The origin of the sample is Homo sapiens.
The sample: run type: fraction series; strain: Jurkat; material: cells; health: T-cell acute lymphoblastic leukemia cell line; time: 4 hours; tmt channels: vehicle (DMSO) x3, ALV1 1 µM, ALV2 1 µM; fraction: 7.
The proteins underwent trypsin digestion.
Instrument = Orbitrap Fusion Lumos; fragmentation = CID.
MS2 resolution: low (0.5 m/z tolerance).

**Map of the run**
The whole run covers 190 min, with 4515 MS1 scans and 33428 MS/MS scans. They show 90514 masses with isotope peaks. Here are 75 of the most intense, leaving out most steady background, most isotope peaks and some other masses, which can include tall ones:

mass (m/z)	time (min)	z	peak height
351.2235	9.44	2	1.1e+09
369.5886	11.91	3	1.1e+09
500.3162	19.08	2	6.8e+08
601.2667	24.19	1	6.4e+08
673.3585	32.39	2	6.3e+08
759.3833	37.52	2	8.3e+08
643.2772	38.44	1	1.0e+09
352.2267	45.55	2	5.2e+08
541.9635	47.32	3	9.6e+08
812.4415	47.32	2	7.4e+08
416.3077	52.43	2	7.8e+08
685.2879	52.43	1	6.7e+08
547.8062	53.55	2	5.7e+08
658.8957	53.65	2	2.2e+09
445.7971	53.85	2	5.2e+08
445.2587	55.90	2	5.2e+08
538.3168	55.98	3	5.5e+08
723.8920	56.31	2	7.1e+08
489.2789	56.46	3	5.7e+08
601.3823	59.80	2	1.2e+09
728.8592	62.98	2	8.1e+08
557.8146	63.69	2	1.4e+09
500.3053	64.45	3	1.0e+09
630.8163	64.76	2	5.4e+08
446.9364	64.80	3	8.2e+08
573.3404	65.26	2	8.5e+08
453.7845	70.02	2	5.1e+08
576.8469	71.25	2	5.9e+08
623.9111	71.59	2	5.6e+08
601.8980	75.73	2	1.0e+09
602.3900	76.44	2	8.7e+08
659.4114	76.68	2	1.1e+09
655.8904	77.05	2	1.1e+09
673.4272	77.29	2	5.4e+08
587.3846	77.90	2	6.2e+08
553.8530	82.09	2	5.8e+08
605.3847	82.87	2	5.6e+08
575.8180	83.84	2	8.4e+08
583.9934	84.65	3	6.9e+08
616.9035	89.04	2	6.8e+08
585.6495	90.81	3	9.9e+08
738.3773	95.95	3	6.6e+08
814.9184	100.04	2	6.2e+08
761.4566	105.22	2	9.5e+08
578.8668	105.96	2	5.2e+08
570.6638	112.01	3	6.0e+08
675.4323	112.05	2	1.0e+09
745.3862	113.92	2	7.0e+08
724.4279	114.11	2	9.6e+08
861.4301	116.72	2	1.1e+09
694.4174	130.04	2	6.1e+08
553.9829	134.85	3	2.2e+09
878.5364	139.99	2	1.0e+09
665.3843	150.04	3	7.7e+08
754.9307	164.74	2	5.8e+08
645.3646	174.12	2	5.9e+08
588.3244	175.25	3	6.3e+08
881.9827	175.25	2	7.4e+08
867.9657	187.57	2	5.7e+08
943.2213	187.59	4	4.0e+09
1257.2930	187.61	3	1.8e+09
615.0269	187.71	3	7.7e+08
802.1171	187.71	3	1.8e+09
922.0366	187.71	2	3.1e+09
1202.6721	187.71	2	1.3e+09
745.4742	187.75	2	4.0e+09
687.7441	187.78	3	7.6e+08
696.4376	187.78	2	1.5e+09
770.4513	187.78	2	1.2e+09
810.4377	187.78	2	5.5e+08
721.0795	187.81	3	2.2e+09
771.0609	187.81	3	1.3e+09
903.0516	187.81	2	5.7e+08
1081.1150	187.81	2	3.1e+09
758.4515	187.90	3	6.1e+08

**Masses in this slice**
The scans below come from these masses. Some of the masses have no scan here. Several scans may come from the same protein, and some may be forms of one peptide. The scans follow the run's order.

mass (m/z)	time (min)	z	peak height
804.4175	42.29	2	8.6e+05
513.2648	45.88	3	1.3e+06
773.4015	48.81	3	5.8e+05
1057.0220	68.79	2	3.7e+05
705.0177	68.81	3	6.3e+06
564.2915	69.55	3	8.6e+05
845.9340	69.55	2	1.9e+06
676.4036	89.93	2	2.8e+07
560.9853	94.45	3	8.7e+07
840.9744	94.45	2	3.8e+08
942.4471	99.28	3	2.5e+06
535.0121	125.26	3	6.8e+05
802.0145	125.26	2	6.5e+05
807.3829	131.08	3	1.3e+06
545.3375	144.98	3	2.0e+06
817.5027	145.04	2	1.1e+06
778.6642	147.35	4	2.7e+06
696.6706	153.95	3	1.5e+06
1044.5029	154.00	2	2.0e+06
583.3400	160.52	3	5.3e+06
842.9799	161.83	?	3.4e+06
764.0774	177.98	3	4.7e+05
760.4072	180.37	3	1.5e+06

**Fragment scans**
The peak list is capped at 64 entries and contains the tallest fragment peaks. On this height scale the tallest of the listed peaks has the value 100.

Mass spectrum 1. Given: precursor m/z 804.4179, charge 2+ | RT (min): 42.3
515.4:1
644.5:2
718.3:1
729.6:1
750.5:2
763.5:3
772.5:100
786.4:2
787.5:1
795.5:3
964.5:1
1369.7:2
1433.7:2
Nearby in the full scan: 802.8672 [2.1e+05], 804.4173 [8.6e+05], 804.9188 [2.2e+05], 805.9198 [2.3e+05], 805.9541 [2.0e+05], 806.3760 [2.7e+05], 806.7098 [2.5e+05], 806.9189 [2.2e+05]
Annotated peaks: 718.3 y7, 964.5 y9, 515.4 b3, 644.5 b4, 1433.7 b12, 763.5 a5, 795.5 precursor-H2O^2
Candidate: (+229.16)-TALEM(+15.99)VQAAGTDR (strong)

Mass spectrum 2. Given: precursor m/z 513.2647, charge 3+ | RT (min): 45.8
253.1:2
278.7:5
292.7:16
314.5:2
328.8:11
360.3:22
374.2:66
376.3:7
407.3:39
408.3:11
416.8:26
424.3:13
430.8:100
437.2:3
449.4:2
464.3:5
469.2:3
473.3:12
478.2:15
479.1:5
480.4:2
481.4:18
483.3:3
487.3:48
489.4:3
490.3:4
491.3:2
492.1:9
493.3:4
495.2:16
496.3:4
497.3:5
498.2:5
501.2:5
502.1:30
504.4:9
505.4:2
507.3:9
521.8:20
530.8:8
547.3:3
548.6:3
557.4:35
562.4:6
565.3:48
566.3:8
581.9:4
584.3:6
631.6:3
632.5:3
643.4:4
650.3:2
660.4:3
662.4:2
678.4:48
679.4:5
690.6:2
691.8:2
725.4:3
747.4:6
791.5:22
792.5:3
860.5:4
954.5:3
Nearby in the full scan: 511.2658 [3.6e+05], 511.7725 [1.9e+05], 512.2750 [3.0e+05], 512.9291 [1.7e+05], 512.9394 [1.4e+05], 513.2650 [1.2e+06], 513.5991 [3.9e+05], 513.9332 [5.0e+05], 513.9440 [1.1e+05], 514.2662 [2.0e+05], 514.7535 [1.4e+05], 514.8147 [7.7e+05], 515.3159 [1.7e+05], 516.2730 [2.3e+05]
Annotated peaks: 253.1 y2, 407.3 y4, 565.3 y6, 678.4 y7, 791.5 y8, 954.5 y9, 424.3 b2, 584.3 b3, 292.7 b3^2, 747.4 b4, 374.2 b4^2, 860.5 b5, 430.8 b5^2, 487.3 b6^2, 530.8 b7^2, 643.4 b10^2, 547.3 y6-H2O, 660.4 y7-H2O, 521.8 b7-H2O^2, 557.4 b8-H2O^2 or y10^2, 507.3 precursor-H2O^3, 408.3 y4 isotope, 679.4 y7 isotope, 792.5 y8 isotope
Candidate: (+229.16)-GHC(+57.02)YLLSAPGPH (very strong)

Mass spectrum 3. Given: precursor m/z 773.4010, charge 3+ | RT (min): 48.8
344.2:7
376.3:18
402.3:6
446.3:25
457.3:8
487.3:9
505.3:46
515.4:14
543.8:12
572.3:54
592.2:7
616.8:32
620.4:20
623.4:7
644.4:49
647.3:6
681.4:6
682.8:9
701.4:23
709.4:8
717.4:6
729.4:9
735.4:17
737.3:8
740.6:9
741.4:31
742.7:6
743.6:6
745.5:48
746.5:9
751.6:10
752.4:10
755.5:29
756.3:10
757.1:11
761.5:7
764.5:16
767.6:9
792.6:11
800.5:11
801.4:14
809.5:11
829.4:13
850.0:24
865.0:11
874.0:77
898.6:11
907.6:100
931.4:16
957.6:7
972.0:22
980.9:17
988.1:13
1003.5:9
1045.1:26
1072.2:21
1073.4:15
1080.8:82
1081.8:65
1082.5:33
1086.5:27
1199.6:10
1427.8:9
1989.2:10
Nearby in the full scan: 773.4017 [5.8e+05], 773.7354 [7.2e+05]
Annotated peaks: 376.3 y1, 505.3 y2, 620.4 y3, 735.4 y4, 446.3 y5^2, 616.8 y8^2, 681.4 y9^2, 745.5 y10^2, 809.5 y11^2, 874.0 y12^2, 931.4 y13^2, 988.1 y14^2, 344.2 b1, 457.3 b2, 572.3 b3, 701.4 b4, 829.4 b5, 957.6 b6, 1086.5 b7, 543.8 b7^2, 1199.6 b8, 1427.8 b10, 792.6 b11^2, 850.0 b12^2, 907.6 b13^2, 972.0 b14^2, 487.3 y2-H2O, 717.4 y4-H2O, 1003.5 y6-NH3, 800.5 y11-H2O^2, 865.0 y12-H2O^2, 898.6 b13-H2O^2, 801.4 a5, 767.6 precursor-H2O^3
Candidate: (+229.16)-NLDEQQELVERDDEK(+229.16) (very strong)

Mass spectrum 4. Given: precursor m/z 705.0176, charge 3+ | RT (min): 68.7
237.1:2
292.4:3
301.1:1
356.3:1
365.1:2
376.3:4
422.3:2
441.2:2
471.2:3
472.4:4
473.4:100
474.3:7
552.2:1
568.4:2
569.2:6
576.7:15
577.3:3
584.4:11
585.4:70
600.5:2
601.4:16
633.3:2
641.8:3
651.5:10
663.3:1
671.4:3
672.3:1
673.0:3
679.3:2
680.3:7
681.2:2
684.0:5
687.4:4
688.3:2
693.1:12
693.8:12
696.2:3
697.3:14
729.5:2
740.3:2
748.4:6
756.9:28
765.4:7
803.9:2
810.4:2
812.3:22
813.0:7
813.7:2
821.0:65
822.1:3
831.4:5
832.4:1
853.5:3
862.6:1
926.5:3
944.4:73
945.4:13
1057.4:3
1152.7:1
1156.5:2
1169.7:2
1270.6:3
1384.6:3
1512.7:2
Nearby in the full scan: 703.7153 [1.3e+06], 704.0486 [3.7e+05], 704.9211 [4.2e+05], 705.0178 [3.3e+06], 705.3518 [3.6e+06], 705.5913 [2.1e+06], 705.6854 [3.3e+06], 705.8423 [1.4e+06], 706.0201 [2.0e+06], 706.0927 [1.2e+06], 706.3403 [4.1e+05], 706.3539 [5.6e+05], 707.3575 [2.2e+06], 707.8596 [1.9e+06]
Annotated peaks: 376.3 y1, 473.4 y2, 237.1 y2^2, 601.4 y3, 729.5 y4, 1169.7 y8, 585.4 y8^2, 641.8 y9^2, 765.4 y11^2, 471.2 b5, 671.4 b7, 831.4 b8, 944.4 b9, 1156.5 b11, 1270.6 b12, 1384.6 b13, 693.1 b13^2, 1512.7 b14, 821.0 b15^2, 813.0 y12-H2O^2, 926.5 b9-H2O, 684.0 b13-H2O^2, 576.7 y8-H2O^2 or y8-NH3^2, 584.4 b6 or y3-NH3, 474.3 y2 isotope, 672.3 b7 isotope, 832.4 b8 isotope, 945.4 b9 isotope
Candidate: C(+57.02)PGGVLSC(+57.02)IPDNNQQPK(+229.16) (very strong)

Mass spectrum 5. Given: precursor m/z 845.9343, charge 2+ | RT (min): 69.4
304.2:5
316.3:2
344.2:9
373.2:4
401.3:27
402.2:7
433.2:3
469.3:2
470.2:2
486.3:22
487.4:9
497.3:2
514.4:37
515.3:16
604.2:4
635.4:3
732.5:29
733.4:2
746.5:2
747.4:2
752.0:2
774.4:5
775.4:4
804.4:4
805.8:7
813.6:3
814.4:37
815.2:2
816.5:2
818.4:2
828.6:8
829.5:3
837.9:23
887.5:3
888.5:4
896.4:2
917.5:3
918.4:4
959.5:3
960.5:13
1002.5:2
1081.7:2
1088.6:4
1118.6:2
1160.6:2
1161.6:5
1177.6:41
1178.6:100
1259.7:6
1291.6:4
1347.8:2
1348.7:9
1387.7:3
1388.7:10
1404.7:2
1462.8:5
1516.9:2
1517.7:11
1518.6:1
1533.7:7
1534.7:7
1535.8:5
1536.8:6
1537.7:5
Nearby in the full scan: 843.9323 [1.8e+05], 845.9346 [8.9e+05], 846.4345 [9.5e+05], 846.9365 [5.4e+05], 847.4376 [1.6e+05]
Annotated peaks: 304.2 y2, 433.2 y3, 804.4 y6, 917.5 y7, 1177.6 y9, 1347.8 y11, 344.2 b1, 401.3 b2, 514.4 b3, 774.4 b5, 887.5 b6, 1387.7 b10, 1516.9 b11, 1160.6 y9-NH3, 497.3 b3-NH3, 316.3 a1, 373.2 a2, 486.3 a3, 837.9 precursor-NH3^2, 402.2 b2 isotope, 515.3 b3 isotope
Candidate: (+229.16)-NGIPYLNQEEER (very strong)

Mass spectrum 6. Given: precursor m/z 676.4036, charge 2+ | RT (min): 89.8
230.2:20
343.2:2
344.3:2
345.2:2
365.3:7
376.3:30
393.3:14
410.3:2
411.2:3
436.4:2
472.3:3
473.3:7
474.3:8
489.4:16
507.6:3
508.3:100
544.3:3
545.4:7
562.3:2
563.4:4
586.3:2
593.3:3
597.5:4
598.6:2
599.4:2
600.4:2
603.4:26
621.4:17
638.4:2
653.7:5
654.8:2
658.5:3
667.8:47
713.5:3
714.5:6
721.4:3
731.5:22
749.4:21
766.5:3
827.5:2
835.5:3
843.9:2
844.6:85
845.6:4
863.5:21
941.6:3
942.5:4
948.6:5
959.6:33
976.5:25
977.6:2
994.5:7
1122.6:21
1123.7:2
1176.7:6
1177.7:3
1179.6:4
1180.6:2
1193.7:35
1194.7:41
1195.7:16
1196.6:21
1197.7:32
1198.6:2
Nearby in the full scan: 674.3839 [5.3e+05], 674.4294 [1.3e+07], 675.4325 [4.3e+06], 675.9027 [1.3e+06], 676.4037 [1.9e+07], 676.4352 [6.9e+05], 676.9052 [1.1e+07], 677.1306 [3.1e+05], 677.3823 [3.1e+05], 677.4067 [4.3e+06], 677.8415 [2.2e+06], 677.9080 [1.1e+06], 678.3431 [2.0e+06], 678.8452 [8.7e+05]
Annotated peaks: 376.3 y1, 489.4 y2, 731.5 y4, 844.6 y5, 959.6 y6, 393.3 b1, 508.3 b2, 621.4 b3, 749.4 b4, 863.5 b5, 976.5 b6, 472.3 y2-NH3, 713.5 y4-H2O, 714.5 y4-NH3, 827.5 y5-NH3, 941.6 y6-H2O, 942.5 y6-NH3, 365.3 a1, 593.3 a3, 721.4 a4, 835.5 a5, 948.6 a6, 603.4 y3 or b3-H2O, 667.8 precursor-H2O^2, 977.6 b6 isotope
Candidate: (+229.16)-YDLQNLK(+229.16) (very strong)

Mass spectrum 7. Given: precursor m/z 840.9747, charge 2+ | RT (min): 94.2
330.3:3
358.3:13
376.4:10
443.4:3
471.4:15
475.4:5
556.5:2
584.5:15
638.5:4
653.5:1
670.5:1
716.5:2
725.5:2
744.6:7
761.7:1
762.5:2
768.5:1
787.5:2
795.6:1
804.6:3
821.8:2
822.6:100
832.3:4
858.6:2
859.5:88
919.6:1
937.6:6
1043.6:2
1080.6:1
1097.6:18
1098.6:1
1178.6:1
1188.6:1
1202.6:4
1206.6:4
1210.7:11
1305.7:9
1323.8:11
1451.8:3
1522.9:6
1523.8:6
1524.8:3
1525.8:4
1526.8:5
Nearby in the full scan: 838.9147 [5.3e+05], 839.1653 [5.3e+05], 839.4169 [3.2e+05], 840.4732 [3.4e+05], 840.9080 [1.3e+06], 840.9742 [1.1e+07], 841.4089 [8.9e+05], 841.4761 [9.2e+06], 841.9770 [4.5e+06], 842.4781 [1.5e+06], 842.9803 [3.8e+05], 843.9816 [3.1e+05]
Annotated peaks: 376.4 y1, 475.4 y2, 638.5 y3, 725.5 y4, 822.6 y5, 937.6 y6, 1097.6 y7, 1210.7 y8, 1323.8 y9, 358.3 b1, 471.4 b2, 584.5 b3, 744.6 b4, 859.5 b5, 1043.6 b7, 1206.6 b8, 1305.7 b9, 804.6 y5-H2O, 919.6 y6-H2O, 1188.6 b8-H2O, 330.3 a1, 443.4 a2, 556.5 a3, 1098.6 y7 isotope
Candidate: (+229.16)-QLIC(+57.02)DPSYVK(+229.16) (very strong)

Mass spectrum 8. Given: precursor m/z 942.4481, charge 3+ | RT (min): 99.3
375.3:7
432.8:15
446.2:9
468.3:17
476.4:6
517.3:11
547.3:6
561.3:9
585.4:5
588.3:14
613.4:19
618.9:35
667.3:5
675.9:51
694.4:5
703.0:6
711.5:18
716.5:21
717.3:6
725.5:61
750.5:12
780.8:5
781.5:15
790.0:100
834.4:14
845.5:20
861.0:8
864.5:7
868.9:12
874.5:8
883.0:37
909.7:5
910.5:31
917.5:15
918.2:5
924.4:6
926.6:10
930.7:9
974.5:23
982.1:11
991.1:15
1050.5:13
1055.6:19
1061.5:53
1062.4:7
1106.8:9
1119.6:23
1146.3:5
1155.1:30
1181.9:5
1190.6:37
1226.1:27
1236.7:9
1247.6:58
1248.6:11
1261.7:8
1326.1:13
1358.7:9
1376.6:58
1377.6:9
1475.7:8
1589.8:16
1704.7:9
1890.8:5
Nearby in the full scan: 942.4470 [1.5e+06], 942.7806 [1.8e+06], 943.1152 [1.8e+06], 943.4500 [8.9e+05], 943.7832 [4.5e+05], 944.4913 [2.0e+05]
Annotated peaks: 375.3 y3, 446.2 y4, 517.3 y5, 588.3 y6, 716.5 y7, 845.5 y8, 974.5 y9, 1061.5 y10, 1247.6 y11, 1376.6 y12, 1475.7 y13, 1589.8 y14, 1704.7 y15, 1890.8 y16, 1106.8 y19^2, 476.4 b2, 613.4 b3, 750.5 b4, 864.5 b5, 432.8 b5^2, 468.3 b6^2, 561.3 b7^2, 1236.7 b8, 618.9 b8^2, 675.9 b9^2, 725.5 b10^2, 790.0 b11^2, 883.0 b12^2, 926.6 b13^2, 991.1 b14^2, 1055.6 b15^2, 1119.6 b16^2, 1155.1 b17^2, 1190.6 b18^2, 1226.1 b19^2, 1261.7 b20^2, 1326.1 b21^2, 780.8 b11-H2O^2, 585.4 a3, 917.5 b13-H2O^2 or b6-H2O, 717.3 y7 isotope, 1062.4 y10 isotope, 1248.6 y11 isotope, 1377.6 y12 isotope
Candidate: (+229.16)-VFHHNAWDNVEWSEEQAAAAER (very strong)

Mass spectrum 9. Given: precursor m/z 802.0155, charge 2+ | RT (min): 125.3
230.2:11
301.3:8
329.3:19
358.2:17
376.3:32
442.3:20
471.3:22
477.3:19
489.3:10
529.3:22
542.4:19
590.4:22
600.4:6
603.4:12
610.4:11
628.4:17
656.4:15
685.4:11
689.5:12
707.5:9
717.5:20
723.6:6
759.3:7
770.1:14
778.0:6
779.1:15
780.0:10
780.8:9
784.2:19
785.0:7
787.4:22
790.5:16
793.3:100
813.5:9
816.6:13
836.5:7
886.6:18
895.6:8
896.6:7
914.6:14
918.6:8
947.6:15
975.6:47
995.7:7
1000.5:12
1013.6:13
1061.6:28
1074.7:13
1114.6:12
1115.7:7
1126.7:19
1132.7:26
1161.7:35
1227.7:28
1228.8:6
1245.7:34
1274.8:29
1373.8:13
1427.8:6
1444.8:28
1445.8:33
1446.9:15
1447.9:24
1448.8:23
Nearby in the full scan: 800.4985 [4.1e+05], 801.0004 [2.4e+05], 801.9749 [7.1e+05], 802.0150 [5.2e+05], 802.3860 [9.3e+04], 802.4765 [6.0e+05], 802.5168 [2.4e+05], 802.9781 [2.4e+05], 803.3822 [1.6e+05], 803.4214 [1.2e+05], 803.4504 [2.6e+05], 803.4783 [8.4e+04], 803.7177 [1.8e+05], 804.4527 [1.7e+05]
Annotated peaks: 376.3 y1, 477.3 y2, 590.4 y3, 689.5 y4, 790.5 y5, 918.6 y6, 975.6 y7, 1074.7 y8, 1161.7 y9, 1274.8 y10, 329.3 b1, 442.3 b2, 529.3 b3, 628.4 b4, 685.4 b5, 813.5 b6, 914.6 b7, 1013.6 b8, 1126.7 b9, 1227.7 b10, 358.2 y1-H2O, 610.4 b4-H2O, 995.7 b8-H2O, 301.3 a1, 600.4 a4, 886.6 a7, 793.3 precursor-H2O^2, 1228.8 b10 isotope
Candidate: (+229.16)-VISVGQTVITK(+229.16) (very strong)

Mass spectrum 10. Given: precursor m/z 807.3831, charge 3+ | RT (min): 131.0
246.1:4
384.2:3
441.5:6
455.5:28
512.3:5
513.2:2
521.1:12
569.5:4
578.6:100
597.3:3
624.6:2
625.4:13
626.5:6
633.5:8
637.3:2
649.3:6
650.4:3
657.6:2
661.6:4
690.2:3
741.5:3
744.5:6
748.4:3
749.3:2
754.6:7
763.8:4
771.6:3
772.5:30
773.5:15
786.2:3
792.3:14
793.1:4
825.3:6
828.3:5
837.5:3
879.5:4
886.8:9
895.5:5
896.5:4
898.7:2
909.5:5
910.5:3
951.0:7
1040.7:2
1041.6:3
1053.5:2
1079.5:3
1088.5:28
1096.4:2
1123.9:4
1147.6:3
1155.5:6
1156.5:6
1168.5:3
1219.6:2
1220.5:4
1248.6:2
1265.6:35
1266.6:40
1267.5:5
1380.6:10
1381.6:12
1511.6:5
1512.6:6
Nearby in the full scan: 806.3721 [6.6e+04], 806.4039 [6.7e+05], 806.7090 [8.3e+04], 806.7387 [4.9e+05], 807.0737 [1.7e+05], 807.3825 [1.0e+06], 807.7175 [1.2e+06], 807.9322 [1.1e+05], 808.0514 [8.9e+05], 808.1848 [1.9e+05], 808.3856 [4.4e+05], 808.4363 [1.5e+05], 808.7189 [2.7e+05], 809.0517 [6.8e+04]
Annotated peaks: 246.1 y2, 649.3 y5, 748.4 y6, 895.5 y7, 1053.5 y9, 1168.5 y10, 1265.6 y11, 633.5 y11^2, 1380.6 y12, 1511.6 y13, 384.2 b2, 512.3 b3, 625.4 b4, 772.5 b5, 909.5 b6, 455.5 b6^2, 1040.7 b7, 1155.5 b8, 578.6 b8^2, 886.8 b14^2, 1248.6 y11-NH3, 744.5 a5, 521.1 y4 or b7^2, 513.2 b3 isotope, 626.5 b4 isotope, 650.4 y5 isotope, 749.3 y6 isotope, 773.5 b5 isotope, 910.5 b6 isotope, 1512.6 y13 isotope
Candidate: (+229.16)-GPQLFHMDPS(+27.99)GTFVQC(+57.02)DAR (moderate); else (+229.16)-GPQLFHMDPSGT(+27.99)FVQC(+57.02)DAR (very weak)

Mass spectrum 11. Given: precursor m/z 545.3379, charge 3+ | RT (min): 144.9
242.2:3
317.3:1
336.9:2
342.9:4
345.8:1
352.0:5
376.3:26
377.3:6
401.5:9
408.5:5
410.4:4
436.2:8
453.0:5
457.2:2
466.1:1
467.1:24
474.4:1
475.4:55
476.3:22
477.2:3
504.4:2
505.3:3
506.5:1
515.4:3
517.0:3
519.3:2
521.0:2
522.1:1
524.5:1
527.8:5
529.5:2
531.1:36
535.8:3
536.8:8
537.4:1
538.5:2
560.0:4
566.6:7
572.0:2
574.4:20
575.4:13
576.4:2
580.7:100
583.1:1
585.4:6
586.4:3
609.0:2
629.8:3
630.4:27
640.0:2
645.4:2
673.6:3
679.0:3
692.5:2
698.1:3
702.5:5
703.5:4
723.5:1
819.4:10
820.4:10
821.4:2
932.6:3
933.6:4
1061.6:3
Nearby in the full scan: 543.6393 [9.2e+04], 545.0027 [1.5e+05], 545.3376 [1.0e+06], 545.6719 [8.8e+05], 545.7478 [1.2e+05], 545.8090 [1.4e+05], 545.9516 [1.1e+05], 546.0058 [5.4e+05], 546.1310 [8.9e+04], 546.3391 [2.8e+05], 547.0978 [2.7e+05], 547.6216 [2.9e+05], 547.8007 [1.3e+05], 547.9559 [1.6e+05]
Annotated peaks: 376.3 y1, 475.4 y2, 574.4 y3, 702.5 y4, 408.5 y5^2, 585.4 b3, 819.4 b5, 410.4 b5^2, 932.6 b6, 467.1 b6^2, 531.1 b7^2, 580.7 b8^2, 401.5 b5-H2O^2, 377.3 y1 isotope, 476.3 y2 isotope
Candidate: (+229.16)-ELISM(+15.99)IQVVK(+229.16) (very strong)

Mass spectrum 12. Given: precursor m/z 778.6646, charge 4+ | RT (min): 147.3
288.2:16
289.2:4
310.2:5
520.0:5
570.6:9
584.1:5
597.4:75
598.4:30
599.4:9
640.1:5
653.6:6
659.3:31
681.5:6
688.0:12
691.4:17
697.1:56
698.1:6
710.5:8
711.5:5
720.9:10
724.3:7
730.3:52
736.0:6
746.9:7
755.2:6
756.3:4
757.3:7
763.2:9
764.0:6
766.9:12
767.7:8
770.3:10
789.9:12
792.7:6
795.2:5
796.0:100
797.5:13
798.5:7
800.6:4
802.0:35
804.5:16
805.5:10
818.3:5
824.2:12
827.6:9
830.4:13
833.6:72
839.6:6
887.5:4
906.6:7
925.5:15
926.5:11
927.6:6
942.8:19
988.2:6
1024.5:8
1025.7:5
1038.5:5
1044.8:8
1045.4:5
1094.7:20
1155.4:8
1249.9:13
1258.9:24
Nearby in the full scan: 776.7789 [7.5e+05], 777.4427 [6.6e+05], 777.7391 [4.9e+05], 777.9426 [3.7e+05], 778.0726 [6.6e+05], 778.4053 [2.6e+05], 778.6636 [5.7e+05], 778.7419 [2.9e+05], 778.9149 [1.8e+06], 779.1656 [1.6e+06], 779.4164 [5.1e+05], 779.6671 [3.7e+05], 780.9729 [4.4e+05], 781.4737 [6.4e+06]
Annotated peaks: 288.2 y2, 597.4 y5, 710.5 y6, 797.5 y7, 925.5 y8, 1024.5 y9, 770.3 y20^3, 691.4 b5, 804.5 b6, 1038.5 b8, 520.0 b8^2, 570.6 b9^2, 988.2 b16^2, 659.3 b16^3, 1044.8 b17^2, 697.1 b17^3, 598.4 y5 isotope, 711.5 y6 isotope, 798.5 y7 isotope, 805.5 b6 isotope, 1025.7 y9 isotope
Candidate: (+229.16)-SSTSVLPHTGYIYHSDIVQSLPPDLR (very strong)

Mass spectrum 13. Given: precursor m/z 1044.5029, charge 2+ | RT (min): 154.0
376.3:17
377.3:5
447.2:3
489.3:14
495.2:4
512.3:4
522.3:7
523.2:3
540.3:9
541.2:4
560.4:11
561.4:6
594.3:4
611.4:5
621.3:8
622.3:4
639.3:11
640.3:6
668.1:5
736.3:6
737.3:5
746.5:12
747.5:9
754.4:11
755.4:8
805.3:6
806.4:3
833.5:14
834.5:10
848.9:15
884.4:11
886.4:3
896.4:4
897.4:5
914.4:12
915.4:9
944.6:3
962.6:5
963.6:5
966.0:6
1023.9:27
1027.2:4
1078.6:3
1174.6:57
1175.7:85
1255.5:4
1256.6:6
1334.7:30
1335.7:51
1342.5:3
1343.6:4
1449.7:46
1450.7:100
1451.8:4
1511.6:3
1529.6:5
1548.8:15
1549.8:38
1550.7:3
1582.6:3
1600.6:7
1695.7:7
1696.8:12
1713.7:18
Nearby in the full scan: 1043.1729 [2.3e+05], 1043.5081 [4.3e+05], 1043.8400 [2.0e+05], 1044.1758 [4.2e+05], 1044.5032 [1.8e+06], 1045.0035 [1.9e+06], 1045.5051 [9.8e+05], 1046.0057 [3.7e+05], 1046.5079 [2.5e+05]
Annotated peaks: 376.3 y1, 489.3 y2, 560.4 y3, 746.5 y4, 833.5 y5, 962.6 y6, 1174.6 y8, 1334.7 y9, 1449.7 y10, 1548.8 y11, 884.4 y13^2, 540.3 b5, 639.3 b6, 754.4 b7, 914.4 b8, 1255.5 b11, 1342.5 b12, 944.6 y6-H2O, 522.3 b5-H2O, 621.3 b6-H2O, 736.3 b7-H2O, 896.4 b8-H2O, 897.4 b8-NH3, 1511.6 b13-NH3, 1582.6 b14-NH3, 512.3 a5, 611.4 a6, 886.4 a8, 377.3 y1 isotope, 541.2 b5 isotope, 915.4 b8 isotope
Candidate: TGYAFVDC(+57.02)PDESWALK(+229.16) (very strong)

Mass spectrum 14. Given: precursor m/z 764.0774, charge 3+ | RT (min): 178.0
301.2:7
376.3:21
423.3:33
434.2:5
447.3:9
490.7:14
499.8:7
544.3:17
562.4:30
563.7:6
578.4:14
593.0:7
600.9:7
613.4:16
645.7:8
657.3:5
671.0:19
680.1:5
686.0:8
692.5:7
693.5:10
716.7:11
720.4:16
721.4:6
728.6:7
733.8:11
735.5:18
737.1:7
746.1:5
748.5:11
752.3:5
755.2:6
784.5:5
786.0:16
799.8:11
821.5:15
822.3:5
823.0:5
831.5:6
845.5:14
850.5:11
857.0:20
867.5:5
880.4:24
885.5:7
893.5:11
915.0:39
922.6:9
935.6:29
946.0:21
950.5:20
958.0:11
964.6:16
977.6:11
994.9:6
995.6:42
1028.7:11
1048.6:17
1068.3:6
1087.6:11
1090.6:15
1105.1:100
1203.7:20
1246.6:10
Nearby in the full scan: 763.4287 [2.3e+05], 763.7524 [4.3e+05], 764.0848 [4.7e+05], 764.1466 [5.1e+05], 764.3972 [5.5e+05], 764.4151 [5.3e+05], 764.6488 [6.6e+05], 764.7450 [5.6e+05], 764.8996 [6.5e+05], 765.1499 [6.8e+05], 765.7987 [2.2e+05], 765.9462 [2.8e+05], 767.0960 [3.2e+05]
Annotated peaks: 376.3 y1, 447.3 y2, 578.4 y3, 693.5 y4, 821.5 y5, 950.5 y6, 1087.6 y7, 544.3 y7^2, 600.9 y8^2, 657.3 y9^2, 686.0 y10^2, 786.0 y12^2, 720.4 b4, 977.6 b7, 1090.6 b8, 1203.7 b9, 671.0 b10^2, 735.5 b11^2, 799.8 b12^2, 857.0 b13^2, 922.6 b14^2, 958.0 b15^2, 964.6 y15-H2O^2, 721.4 b4 isotope, 822.3 y5 isotope
Candidate: (+229.16)-DFIDSLGLLHEQN(+0.98)MAK(+229.16) (moderate); else (+229.16)-DFIDSLGLLHEQ(+0.98)NMAK(+229.16) (very weak)

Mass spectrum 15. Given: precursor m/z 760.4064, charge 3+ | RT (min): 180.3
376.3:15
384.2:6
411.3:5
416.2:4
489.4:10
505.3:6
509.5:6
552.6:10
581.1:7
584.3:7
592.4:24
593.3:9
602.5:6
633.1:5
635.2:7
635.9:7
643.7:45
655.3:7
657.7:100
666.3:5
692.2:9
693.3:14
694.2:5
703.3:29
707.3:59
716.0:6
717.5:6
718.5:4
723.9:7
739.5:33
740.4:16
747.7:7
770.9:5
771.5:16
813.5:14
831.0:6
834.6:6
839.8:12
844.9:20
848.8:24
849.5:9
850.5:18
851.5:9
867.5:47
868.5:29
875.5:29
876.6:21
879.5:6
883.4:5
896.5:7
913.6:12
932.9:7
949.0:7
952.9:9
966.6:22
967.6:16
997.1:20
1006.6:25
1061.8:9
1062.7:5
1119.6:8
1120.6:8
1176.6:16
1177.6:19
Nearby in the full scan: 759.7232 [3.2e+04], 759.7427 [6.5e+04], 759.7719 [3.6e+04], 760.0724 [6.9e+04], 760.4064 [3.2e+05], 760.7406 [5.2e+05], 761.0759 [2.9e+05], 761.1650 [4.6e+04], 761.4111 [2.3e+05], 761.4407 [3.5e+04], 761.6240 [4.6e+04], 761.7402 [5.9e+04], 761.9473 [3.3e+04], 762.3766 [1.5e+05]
Annotated peaks: 376.3 y1, 505.3 y2, 592.4 y3, 739.5 y4, 867.5 y5, 966.6 y6, 552.6 y7^2, 703.3 y10^2, 416.2 b1, 875.5 b5, 1119.6 b7, 1176.6 b8, 657.7 b9^2, 707.3 b10^2, 770.9 b11^2, 844.9 b12^2, 952.9 b14^2, 849.5 y5-H2O, 850.5 y5-NH3, 593.3 y3 isotope, 740.4 y4 isotope, 851.5 y5-NH3 isotope, 868.5 y5 isotope, 876.6 b5 isotope, 967.6 y6 isotope
Candidate: (+229.16)-WVC(+57.02)SLPFGHVQFSEK(+229.16) (very strong)

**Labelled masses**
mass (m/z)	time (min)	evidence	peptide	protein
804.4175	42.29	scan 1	(+229.16)-TALEM(+15.99)VQAAGTDR	POLR1D
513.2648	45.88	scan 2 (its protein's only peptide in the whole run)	(+229.16)-GHC(+57.02)YLLSAPGPH	GIMAP1 (rests on one peptide)
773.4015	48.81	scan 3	(+229.16)-NLDEQQELVERDDEK(+229.16)	PTPRC
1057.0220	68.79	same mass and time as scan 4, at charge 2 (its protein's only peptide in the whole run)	C(+57.02)PGGVLSC(+57.02)IPDNNQQPK(+229.16)	AKAP17A (rests on one peptide)
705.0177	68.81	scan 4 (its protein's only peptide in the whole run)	C(+57.02)PGGVLSC(+57.02)IPDNNQQPK(+229.16)	AKAP17A (rests on one peptide)
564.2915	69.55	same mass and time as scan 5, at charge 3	(+229.16)-NGIPYLNQEEER	PARN
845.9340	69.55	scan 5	(+229.16)-NGIPYLNQEEER	PARN
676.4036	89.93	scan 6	(+229.16)-YDLQNLK(+229.16)	PTPRC
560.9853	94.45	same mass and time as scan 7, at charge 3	(+229.16)-QLIC(+57.02)DPSYVK(+229.16)	GDI2
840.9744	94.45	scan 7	(+229.16)-QLIC(+57.02)DPSYVK(+229.16)	GDI2
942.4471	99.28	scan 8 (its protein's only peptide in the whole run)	(+229.16)-VFHHNAWDNVEWSEEQAAAAER	METTL2A (or a close relative) (rests on one peptide)
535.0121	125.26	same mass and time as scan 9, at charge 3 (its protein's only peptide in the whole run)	(+229.16)-VISVGQTVITK(+229.16)	KDM4C (rests on one peptide)
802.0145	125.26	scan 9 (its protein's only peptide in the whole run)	(+229.16)-VISVGQTVITK(+229.16)	KDM4C (rests on one peptide)
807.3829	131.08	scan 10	(+229.16)-GPQLFHMDPS(+27.99)GTFVQC(+57.02)DAR (site uncertain)	PSMA5
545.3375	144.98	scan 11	(+229.16)-ELISM(+15.99)IQVVK(+229.16)	PTPRC
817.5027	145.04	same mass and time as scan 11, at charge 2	(+229.16)-ELISM(+15.99)IQVVK(+229.16)	PTPRC
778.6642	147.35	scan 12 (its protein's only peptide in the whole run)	(+229.16)-SSTSVLPHTGYIYHSDIVQSLPPDLR	PRPF31 (rests on one peptide)
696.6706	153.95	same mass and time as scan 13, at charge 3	TGYAFVDC(+57.02)PDESWALK(+229.16)	IGF2BP3
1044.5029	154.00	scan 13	TGYAFVDC(+57.02)PDESWALK(+229.16)	IGF2BP3
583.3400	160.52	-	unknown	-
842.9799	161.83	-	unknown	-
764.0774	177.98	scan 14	(+229.16)-DFIDSLGLLHEQN(+0.98)MAK(+229.16) (site uncertain)	EIF3M
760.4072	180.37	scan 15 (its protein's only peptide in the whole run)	(+229.16)-WVC(+57.02)SLPFGHVQFSEK(+229.16)	EFNA4 (rests on one peptide)

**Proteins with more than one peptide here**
- Scans 3, 6 and 11: 3 peptides of Receptor-type tyrosine-protein phosphatase C (PTPRC, P08575). These scans cover residues 444-450, 611-625 and 1136-1145 of its 1306 residues.